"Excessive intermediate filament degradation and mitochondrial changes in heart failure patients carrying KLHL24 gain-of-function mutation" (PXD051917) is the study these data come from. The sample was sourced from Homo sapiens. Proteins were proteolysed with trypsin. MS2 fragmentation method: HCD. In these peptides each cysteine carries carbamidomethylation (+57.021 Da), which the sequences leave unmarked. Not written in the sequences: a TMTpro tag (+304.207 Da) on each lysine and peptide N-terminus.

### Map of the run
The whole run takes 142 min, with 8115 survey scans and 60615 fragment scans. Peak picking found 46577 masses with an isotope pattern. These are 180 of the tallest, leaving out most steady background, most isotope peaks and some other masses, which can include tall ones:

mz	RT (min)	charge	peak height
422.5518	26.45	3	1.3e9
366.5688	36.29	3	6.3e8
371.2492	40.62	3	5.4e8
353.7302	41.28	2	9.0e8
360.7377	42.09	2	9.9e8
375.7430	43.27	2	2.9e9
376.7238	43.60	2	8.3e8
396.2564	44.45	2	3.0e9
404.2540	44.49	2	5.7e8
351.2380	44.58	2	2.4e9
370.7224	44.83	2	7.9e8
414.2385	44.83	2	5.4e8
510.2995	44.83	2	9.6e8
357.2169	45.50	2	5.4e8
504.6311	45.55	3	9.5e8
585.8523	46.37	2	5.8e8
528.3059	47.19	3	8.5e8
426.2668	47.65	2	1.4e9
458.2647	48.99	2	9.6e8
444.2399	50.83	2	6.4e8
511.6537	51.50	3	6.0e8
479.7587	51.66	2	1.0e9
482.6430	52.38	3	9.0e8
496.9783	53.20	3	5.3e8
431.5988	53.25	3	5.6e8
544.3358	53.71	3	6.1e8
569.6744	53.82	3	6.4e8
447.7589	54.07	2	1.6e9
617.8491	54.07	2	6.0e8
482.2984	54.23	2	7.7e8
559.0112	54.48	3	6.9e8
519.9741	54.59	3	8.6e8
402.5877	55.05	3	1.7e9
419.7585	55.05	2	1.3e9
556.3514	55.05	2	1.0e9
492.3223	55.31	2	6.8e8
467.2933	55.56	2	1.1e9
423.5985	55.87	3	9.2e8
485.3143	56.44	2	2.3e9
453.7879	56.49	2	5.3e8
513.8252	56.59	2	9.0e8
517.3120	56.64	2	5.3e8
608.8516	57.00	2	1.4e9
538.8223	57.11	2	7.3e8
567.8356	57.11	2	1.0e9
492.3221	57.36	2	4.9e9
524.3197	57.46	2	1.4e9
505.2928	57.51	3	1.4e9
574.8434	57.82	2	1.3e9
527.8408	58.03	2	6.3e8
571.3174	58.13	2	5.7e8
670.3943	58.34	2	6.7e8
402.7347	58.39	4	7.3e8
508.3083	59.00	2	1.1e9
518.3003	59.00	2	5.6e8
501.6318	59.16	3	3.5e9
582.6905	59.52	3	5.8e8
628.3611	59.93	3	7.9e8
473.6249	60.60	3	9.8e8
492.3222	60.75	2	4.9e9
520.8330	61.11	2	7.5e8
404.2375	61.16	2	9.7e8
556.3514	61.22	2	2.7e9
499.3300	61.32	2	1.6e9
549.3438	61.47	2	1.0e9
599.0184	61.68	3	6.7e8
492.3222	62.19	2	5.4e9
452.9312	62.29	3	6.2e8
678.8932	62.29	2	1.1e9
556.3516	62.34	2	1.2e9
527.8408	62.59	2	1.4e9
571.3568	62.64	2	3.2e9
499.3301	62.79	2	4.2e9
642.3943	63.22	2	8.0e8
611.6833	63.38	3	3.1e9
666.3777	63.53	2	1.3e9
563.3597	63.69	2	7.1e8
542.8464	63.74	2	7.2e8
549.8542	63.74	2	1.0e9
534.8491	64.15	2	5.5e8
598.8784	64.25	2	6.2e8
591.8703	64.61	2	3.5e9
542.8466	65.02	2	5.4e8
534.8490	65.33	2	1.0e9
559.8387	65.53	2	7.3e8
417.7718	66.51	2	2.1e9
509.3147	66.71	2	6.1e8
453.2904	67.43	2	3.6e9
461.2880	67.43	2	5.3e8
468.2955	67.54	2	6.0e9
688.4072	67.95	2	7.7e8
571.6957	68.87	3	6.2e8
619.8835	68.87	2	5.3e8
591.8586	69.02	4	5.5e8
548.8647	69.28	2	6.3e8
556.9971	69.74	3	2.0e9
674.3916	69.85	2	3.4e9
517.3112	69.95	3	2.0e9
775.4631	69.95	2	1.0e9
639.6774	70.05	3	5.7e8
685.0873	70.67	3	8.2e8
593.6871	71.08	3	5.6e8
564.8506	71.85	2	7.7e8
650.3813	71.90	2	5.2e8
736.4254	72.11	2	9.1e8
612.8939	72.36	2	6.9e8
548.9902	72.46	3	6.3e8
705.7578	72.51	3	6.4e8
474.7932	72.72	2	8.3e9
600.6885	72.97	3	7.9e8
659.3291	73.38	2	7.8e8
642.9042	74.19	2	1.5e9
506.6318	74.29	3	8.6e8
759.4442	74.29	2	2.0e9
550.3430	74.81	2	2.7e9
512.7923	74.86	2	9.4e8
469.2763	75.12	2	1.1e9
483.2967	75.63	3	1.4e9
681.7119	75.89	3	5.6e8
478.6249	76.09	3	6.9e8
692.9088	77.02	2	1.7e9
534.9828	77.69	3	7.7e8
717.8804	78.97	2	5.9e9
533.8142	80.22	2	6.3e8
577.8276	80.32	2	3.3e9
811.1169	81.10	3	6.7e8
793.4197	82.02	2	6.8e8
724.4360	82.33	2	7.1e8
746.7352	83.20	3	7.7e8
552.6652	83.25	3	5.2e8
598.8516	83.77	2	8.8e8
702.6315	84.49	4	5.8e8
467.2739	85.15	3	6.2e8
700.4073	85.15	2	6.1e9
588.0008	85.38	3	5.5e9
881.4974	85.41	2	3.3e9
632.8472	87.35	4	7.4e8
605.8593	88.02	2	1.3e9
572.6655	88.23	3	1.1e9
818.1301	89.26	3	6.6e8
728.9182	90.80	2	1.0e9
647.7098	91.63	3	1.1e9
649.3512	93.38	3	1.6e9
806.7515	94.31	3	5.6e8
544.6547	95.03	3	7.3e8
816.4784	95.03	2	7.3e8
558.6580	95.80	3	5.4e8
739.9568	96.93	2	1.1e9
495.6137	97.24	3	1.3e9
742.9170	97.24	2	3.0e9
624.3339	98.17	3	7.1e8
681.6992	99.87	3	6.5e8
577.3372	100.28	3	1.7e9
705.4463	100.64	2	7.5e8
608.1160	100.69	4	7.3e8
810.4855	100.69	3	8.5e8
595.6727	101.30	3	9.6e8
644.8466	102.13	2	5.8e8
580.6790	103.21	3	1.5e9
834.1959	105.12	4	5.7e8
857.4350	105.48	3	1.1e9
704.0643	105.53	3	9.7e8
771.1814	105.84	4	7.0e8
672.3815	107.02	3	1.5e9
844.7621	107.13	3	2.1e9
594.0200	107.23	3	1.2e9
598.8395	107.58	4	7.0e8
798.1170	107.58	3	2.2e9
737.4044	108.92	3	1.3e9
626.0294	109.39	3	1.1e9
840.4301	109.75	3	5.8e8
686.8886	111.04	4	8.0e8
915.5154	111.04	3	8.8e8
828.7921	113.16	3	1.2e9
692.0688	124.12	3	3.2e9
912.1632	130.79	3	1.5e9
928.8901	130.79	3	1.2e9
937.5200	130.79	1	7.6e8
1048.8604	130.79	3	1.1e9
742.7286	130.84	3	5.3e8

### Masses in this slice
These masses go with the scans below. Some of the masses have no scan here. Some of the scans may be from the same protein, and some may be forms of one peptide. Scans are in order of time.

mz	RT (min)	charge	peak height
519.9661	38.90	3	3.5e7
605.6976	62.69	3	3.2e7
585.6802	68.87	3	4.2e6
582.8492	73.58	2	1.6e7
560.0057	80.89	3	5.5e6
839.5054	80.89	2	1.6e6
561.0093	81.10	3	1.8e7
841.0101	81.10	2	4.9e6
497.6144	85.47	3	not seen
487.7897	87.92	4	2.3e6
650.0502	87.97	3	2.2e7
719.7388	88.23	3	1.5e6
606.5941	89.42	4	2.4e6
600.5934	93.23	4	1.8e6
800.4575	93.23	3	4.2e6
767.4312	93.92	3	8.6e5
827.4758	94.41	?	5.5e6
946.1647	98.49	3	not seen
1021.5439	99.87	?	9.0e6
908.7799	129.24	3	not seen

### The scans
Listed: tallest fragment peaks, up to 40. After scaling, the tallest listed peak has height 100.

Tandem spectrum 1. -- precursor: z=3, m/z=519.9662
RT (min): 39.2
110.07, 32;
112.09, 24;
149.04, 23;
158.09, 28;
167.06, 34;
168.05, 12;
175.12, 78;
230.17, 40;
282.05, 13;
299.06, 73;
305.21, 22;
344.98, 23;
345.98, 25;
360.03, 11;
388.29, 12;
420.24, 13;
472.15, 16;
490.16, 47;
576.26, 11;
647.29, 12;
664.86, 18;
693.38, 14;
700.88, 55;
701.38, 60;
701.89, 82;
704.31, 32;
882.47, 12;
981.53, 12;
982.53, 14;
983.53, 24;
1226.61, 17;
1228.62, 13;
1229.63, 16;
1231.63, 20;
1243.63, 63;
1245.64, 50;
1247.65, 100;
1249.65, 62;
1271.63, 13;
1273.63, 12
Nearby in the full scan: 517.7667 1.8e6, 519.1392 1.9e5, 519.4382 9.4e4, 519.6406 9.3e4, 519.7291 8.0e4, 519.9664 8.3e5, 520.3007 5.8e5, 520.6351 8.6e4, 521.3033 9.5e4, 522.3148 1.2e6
Possible identities:
1) DKTTNQSR, 0.90
Protein: DAZ-associated protein 1 (DAZAP1, Q96EP5)
Identified fragments: 112.09 [imm R-NH3], 158.09 [y1-NH3], 175.12 [y1], 305.21 [cleaved tag], 420.24 [b1]

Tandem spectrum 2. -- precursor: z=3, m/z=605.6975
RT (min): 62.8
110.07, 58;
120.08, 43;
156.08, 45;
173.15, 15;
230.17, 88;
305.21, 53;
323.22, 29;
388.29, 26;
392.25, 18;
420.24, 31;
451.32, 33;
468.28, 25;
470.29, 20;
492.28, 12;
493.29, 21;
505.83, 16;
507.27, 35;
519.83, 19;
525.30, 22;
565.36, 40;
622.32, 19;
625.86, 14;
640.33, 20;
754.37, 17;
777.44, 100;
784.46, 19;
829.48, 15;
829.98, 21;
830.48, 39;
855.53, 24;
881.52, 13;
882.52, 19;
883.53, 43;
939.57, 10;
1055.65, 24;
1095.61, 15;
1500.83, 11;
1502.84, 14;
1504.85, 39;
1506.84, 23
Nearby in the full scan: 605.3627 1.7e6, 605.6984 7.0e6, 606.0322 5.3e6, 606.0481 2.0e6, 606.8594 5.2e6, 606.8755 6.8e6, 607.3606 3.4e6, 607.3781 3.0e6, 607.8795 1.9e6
Possible identities:
1) SDKVPDNK, 0.99
Protein: Coatomer subunit gamma-1 (COPG1, Q9Y678)
Identified fragments: 305.21 [cleaved tag], 392.25 [b1], 451.32 [y1], 470.29 [b3 2+], 507.27 [b2], 519.83 [b4 2+], 565.36 [y2], 625.86 [b6 2+], 777.44 [y4], 939.57 [b3]

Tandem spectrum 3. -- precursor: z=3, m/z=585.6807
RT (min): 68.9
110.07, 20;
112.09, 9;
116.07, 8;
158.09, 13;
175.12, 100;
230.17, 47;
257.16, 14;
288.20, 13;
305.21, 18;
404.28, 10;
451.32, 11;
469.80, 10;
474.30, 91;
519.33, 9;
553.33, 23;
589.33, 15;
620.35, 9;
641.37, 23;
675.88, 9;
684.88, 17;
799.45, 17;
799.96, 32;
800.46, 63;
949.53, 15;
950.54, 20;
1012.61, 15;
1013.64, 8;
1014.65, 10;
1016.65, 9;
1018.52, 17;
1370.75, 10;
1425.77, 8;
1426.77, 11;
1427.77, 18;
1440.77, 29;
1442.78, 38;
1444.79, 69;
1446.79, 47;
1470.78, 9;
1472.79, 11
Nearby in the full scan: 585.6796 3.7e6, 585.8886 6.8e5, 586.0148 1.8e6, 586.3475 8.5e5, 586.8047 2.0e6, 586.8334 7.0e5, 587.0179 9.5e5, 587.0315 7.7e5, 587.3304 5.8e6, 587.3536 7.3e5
Possible identities:
1) KSNVEDSIVR, 0.99
Protein: Cullin-5 (CUL5, Q93034)
Identified fragments: 112.09 [imm R-NH3], 158.09 [y1-NH3], 175.12 [y1], 257.16 [y2-NH3], 305.21 [cleaved tag], 469.80 [b3 2+], 474.30 [y4], 519.33 [b4 2+], 589.33 [y5], 641.37 [b6 2+], 675.88 [b7-H2O 2+], 684.88 [b7 2+], 1018.52 [y9]

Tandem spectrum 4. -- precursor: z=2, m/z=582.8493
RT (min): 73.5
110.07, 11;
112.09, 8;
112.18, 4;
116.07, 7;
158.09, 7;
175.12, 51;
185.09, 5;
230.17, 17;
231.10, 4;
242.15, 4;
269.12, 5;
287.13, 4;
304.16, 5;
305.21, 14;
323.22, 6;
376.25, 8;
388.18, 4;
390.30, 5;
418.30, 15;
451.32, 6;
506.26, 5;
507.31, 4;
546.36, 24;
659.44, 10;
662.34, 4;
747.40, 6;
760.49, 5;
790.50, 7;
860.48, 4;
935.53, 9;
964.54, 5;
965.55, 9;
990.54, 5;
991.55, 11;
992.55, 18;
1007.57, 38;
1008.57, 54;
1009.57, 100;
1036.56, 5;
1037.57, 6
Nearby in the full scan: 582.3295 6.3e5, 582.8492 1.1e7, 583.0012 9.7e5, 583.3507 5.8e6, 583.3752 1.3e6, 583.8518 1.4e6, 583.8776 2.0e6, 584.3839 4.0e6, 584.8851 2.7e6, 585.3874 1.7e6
Possible identities:
1) LQLTTER, 0.99
Protein: Cullin-5 (CUL5, Q93034)
Identified fragments: 112.09 [imm R-NH3], 158.09 [y1-NH3], 175.12 [y1], 287.13 [y2-NH3], 304.16 [y2], 305.21 [cleaved tag], 388.18 [y3-NH3], 390.30 [a1], 418.30 [b1], 506.26 [y4], 546.36 [b2], 659.44 [b3], 747.40 [y6], 760.49 [b4]

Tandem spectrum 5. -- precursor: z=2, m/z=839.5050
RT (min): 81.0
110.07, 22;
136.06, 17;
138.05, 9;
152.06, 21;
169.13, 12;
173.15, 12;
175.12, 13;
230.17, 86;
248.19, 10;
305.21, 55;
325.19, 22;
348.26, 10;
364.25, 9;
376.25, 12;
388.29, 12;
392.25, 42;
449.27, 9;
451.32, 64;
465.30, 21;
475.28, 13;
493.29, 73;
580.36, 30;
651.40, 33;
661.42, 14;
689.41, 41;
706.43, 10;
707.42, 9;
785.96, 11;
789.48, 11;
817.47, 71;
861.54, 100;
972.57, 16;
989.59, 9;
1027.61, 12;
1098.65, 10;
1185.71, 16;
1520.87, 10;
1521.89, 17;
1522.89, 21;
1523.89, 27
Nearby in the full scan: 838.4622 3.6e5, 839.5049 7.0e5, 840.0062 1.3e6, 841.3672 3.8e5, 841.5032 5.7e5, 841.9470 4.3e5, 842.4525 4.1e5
Possible identities:
1) STPVQPLAEK, 0.99
Protein: Palladin (PALLD, Q8WX93)
Identified fragments: 305.21 [cleaved tag], 325.19 [internal PVQ], 364.25 [a1], 392.25 [b1], 451.32 [y1], 465.30 [a2], 475.28 [b2-H2O], 493.29 [b2], 580.36 [y2], 651.40 [y3], 661.42 [a4], 689.41 [b4], 789.48 [a5], 817.47 [b5], 861.54 [y5], 972.57 [y6-NH3], 989.59 [y6], 1027.61 [b7], 1098.65 [b8], 1185.71 [y8]

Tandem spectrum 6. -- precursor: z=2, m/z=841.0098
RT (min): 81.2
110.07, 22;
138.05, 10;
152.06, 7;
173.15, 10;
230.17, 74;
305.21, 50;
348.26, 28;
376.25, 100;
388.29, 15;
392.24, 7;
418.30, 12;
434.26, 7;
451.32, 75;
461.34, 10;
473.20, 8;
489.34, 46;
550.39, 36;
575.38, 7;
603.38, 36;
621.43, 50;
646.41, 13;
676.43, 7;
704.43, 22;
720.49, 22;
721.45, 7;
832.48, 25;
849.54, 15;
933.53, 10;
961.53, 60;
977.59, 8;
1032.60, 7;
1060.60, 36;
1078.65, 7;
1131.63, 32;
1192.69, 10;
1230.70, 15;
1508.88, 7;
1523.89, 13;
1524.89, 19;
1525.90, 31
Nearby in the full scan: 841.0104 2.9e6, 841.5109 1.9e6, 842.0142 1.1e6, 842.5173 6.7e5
Possible identities:
1) AINTQEVAVK, 0.99
Protein: Huntingtin-interacting protein 1 (HIP1, O00291)
Identified fragments: 305.21 [cleaved tag], 348.26 [a1], 376.25 [b1], 451.32 [y1], 461.34 [a2], 473.20 [internal NTQE], 489.34 [b2], 550.39 [y2], 575.38 [a3], 603.38 [b3], 621.43 [y3], 676.43 [a4], 704.43 [b4], 720.49 [y4], 832.48 [b5], 849.54 [y5], 933.53 [a6], 961.53 [b6], 977.59 [y6], 1032.60 [a7], 1060.60 [b7], 1078.65 [y7], 1131.63 [b8], 1192.69 [y8], 1230.70 [b9]

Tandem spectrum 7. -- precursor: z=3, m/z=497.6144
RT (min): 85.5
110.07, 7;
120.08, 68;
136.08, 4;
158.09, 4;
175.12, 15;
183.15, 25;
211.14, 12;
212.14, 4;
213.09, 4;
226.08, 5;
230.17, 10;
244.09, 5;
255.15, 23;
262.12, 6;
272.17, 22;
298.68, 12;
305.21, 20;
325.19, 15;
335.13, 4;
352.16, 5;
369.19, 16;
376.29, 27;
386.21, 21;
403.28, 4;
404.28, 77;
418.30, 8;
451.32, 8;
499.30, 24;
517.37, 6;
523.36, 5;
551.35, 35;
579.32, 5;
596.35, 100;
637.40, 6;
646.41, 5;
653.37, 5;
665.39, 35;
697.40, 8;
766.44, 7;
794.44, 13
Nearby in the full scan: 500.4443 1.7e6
Possible identities:
1) VFNETPINPR, 0.99
Protein: Coatomer subunit gamma-1 (COPG1, Q9Y678)
Identified fragments: 120.08 [imm F], 158.09 [y1-NH3], 175.12 [y1], 183.15 [internal PI-CO], 211.14 [internal PI], 226.08 [internal NE-H2O], 244.09 [internal NE], 255.15 [y2-NH3], 262.12 [internal FN], 272.17 [y2], 298.68 [y5 2+], 305.21 [cleaved tag], 325.19 [internal PIN], 369.19 [y3-NH3], 376.29 [a1], 386.21 [y3], 404.28 [b1], 499.30 [y4], 523.36 [a2], 551.35 [b2], 579.32 [y5-NH3], 596.35 [y5], 637.40 [a3], 665.39 [b3], 697.40 [y6], 766.44 [a4], 794.44 [b4]

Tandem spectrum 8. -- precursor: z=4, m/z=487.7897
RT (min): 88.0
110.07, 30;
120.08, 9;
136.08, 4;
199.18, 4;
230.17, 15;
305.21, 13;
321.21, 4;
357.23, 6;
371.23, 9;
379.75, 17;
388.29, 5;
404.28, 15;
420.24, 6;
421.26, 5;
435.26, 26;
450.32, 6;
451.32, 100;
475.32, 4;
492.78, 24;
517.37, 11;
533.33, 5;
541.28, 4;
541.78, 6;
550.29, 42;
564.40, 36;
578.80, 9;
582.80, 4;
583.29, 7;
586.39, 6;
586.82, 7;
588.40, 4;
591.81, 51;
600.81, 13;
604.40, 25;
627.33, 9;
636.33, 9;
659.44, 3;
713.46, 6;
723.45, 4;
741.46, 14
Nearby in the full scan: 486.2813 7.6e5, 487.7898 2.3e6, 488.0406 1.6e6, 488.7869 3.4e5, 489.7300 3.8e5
Possible identities:
1) VLSHQDDTALLK, 0.99
Protein: Cullin-5 (CUL5, Q93034)
Identified fragments: 110.07 [imm H], 305.21 [cleaved tag], 371.23 [b4 2+], 404.28 [b1], 435.26 [b5 2+], 451.32 [y1], 492.78 [b6 2+], 517.37 [b2], 541.28 [b7-H2O 2+], 541.78 [b7-NH3 2+], 550.29 [b7 2+], 564.40 [y2], 586.39 [b3-H2O], 591.81 [b8-H2O 2+], 600.81 [b8 2+], 604.40 [b3], 627.33 [b9-H2O 2+], 636.33 [b9 2+], 713.46 [a4], 723.45 [b4-H2O], 741.46 [b4]

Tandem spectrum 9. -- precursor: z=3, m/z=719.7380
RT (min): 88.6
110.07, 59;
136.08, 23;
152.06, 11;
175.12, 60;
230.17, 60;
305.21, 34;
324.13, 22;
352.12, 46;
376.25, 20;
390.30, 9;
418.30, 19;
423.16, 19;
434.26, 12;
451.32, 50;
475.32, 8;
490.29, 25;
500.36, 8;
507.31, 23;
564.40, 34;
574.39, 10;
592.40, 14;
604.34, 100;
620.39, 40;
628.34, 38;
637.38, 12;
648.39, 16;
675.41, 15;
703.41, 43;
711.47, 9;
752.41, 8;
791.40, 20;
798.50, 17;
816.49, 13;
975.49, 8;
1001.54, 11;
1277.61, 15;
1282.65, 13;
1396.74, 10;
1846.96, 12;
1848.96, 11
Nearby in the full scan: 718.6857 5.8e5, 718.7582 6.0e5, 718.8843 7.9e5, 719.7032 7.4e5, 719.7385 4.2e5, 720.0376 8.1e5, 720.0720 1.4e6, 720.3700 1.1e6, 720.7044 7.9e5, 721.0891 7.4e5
Possible identities:
1) ETILAECQGMIKR, 0.90
Protein: Cullin-5 (CUL5, Q93034)
Identified fragments: 175.12 [y1], 305.21 [cleaved tag], 434.26 [b1], 507.31 [a2], 620.39 [a3], 648.39 [b3], 1396.74 [y9]

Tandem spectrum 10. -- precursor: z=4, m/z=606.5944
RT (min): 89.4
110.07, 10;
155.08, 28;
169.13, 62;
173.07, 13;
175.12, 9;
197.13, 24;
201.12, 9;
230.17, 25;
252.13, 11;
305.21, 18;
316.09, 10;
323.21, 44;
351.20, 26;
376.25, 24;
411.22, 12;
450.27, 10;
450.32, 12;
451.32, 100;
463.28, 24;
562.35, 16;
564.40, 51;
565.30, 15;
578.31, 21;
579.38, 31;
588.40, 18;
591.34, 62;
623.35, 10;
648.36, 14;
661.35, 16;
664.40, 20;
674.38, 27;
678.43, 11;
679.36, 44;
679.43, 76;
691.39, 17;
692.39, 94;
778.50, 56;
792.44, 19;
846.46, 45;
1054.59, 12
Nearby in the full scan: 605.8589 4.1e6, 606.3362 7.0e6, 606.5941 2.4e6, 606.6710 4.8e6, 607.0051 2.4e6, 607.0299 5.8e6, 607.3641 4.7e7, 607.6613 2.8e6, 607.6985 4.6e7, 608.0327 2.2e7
Possible identities:
1) EKYSELVQNHADLLR, 0.60
2) something else, 0.40
Protein: Huntingtin-interacting protein 1 (HIP1, O00291), if the peptide is right
Identified fragments: 110.07 [imm H], 175.12 [y1], 305.21 [cleaved tag], 411.22 [y7-NH3 2+], 623.35 [b5 2+]

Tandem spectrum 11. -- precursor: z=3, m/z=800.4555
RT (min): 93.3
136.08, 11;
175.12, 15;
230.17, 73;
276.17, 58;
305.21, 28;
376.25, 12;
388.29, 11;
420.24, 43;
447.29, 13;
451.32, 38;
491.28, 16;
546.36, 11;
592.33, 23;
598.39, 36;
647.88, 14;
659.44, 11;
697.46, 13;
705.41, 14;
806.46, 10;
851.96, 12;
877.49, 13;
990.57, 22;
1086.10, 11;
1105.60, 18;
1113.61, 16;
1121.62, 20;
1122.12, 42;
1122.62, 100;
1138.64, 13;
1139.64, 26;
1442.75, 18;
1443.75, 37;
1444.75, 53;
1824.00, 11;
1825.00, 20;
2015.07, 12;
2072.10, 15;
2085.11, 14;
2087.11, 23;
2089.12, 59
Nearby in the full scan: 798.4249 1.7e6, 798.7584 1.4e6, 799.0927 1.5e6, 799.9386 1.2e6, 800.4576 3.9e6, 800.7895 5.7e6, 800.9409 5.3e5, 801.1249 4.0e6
Possible identities:
1) DATLTALDRGQQQVFK, 0.99
Protein: Trifunctional enzyme subunit alpha, mitochondrial (HADHA, P40939)
Identified fragments: 305.21 [cleaved tag], 420.24 [b1], 451.32 [y1], 491.28 [b2], 592.33 [b3], 598.39 [y2], 647.88 [y8 2+], 697.46 [y3], 705.41 [b4], 806.46 [b5], 851.96 [b13 2+], 877.49 [b6], 1105.60 [b8], 1121.62 [y7-NH3]

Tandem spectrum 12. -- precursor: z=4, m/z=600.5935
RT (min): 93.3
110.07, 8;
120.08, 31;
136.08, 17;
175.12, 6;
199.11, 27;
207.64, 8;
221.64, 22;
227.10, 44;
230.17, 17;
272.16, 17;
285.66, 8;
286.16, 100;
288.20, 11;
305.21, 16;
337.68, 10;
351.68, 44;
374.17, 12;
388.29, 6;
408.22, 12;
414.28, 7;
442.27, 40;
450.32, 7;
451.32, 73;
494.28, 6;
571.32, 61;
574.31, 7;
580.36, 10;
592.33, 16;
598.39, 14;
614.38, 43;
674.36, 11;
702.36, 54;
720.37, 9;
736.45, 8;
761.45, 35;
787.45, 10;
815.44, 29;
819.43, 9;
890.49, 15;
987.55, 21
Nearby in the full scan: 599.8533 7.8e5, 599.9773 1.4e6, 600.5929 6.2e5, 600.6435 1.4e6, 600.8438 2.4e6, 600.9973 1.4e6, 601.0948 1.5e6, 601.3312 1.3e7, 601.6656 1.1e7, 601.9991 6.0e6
The same neutral mass as scan 11, in a different charge state and at about the same time. Shared peaks include that scan's b3, y1 and y2.
Possible identities:
1) DATLTALDRGQQQVFK, 0.60
2) something else, 0.40
Protein: Trifunctional enzyme subunit alpha, mitochondrial (HADHA, P40939), if the peptide is right
Identified fragments: 120.08 [imm F], 305.21 [cleaved tag], 451.32 [y1], 574.31 [b3-H2O], 592.33 [b3], 598.39 [y2]
Likely also present: HEMLPEFYK/3 at m/z 601.33, with 571.32 [b2], 614.38 [y2], 702.36 [b3], 761.45 [y3], 815.44 [b4], 890.49 [y4], 987.55 [y5]

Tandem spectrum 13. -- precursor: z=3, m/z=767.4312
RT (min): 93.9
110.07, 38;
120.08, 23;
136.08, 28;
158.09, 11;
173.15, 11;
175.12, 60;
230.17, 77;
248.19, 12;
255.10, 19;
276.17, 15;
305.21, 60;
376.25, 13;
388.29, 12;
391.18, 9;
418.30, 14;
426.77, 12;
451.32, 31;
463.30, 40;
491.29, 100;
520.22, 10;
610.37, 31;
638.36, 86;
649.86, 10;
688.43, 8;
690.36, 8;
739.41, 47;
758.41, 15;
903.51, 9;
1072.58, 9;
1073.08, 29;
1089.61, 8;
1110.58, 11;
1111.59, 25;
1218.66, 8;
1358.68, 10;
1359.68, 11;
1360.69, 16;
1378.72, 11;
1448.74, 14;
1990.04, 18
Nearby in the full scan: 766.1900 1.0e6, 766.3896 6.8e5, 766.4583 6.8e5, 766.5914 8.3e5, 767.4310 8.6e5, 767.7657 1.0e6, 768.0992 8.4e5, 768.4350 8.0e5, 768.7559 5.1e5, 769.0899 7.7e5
Possible identities:
1) KDTEESVCGATLLLR, 0.90
Protein: Zinc finger ZZ-type and EF-hand domain-containing protein 1 (ZZEF1, O43149)
Identified fragments: 158.09 [y1-NH3], 175.12 [y1], 305.21 [cleaved tag], 426.77 [b2 2+], 649.86 [b6 2+], 903.51 [y8], 1072.58 [y10-NH3], 1089.61 [y10], 1218.66 [y11], 1448.74 [y13]

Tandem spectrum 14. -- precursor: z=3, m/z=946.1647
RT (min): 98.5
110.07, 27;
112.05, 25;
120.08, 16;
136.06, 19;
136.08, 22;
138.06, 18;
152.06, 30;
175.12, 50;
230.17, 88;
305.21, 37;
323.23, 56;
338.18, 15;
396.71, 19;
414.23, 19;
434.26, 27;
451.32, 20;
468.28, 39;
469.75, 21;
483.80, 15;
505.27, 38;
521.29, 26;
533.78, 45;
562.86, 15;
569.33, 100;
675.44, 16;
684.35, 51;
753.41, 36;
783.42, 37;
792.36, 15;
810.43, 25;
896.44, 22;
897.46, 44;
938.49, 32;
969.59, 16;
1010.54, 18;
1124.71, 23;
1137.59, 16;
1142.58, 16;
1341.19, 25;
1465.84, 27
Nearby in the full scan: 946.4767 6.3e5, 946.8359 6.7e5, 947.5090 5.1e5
Possible identities:
1) ESYVNLCSNPEDKLQIYR, 0.99
Protein: Cullin-5 (CUL5, Q93034)
Identified fragments: 136.08 [imm Y], 175.12 [y1], 305.21 [cleaved tag], 338.18 [y2], 434.26 [b1], 521.29 [b2], 562.86 [y6 2+], 684.35 [b3], 783.42 [b4], 897.46 [b5], 1010.54 [b6], 1124.71 [y6], 1465.84 [y9]

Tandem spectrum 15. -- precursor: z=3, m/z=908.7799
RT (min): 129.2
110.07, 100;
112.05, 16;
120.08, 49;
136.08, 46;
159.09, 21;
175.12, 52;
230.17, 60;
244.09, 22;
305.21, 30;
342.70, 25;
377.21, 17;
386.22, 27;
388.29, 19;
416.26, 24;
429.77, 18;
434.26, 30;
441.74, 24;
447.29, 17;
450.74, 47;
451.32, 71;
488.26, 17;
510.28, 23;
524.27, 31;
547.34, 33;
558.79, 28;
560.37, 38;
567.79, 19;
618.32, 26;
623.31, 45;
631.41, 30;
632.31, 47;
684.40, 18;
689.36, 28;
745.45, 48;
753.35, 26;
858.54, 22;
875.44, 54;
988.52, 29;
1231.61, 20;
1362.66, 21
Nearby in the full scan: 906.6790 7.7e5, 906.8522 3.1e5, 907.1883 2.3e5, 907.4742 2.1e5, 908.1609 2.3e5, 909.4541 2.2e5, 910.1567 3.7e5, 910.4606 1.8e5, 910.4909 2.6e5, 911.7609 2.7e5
Possible identities:
1) ELHSEFSEVMNEIWASDQIR, 0.99
Protein: Trifunctional enzyme subunit alpha, mitochondrial (HADHA, P40939)
Identified fragments: 110.07 [imm H], 120.08 [imm F], 159.09 [imm W], 175.12 [y1], 244.09 [internal NE], 305.21 [cleaved tag], 342.70 [b3 2+], 377.21 [b4-H2O 2+], 386.22 [b4 2+], 416.26 [y3], 434.26 [b1], 441.74 [b5-H2O 2+], 450.74 [b5 2+], 524.27 [b6 2+], 547.34 [b2], 558.79 [b7-H2O 2+], 567.79 [b7 2+], 618.32 [y5], 623.31 [b8-H2O 2+], 632.31 [b8 2+], 684.40 [b3], 689.36 [y6], 875.44 [y7], 988.52 [y8], 1231.61 [y10], 1362.66 [y11]

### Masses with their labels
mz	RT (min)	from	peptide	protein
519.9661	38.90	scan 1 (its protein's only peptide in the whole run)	DKTTNQSR	DAZAP1 (rests on one peptide)
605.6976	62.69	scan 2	SDKVPDNK	COPG1
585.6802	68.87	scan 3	KSNVEDSIVR	CUL5
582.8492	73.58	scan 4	LQLTTER	CUL5
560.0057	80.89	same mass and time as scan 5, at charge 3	STPVQPLAEK	PALLD
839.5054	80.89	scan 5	STPVQPLAEK	PALLD
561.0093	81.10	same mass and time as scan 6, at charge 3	AINTQEVAVK	HIP1
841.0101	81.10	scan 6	AINTQEVAVK	HIP1
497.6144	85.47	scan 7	VFNETPINPR	COPG1
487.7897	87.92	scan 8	VLSHQDDTALLK	CUL5
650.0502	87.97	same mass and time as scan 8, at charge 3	VLSHQDDTALLK	CUL5
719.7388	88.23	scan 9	ETILAECQGMIKR	CUL5
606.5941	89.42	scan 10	EKYSELVQNHADLLR (uncertain)	HIP1, if the peptide is right
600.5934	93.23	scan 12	DATLTALDRGQQQVFK (uncertain)	HADHA, if the peptide is right
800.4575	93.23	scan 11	DATLTALDRGQQQVFK	HADHA
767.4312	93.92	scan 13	KDTEESVCGATLLLR	ZZEF1
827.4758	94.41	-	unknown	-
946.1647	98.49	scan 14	ESYVNLCSNPEDKLQIYR	CUL5
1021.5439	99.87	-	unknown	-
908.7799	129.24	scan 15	ELHSEFSEVMNEIWASDQIR	HADHA

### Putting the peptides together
- Scans 2 and 7: 2 peptides of Coatomer subunit gamma-1 (COPG1, Q9Y678). These scans cover residues 33-42 and 816-823 of its 874 residues.
- Scans 3, 4, 8, 9 and 14: 5 peptides of Cullin-5 (CUL5, Q93034). These scans cover residues 80-91, 127-136, 182-199, 275-287 and 692-698 of its 780 residues.
- Scans 11 and 15: 2 peptides of Trifunctional enzyme subunit alpha, mitochondrial (HADHA, P40939). These scans cover residues 67-86 and 391-406 of its 763 residues. Scan 12 may belong here too.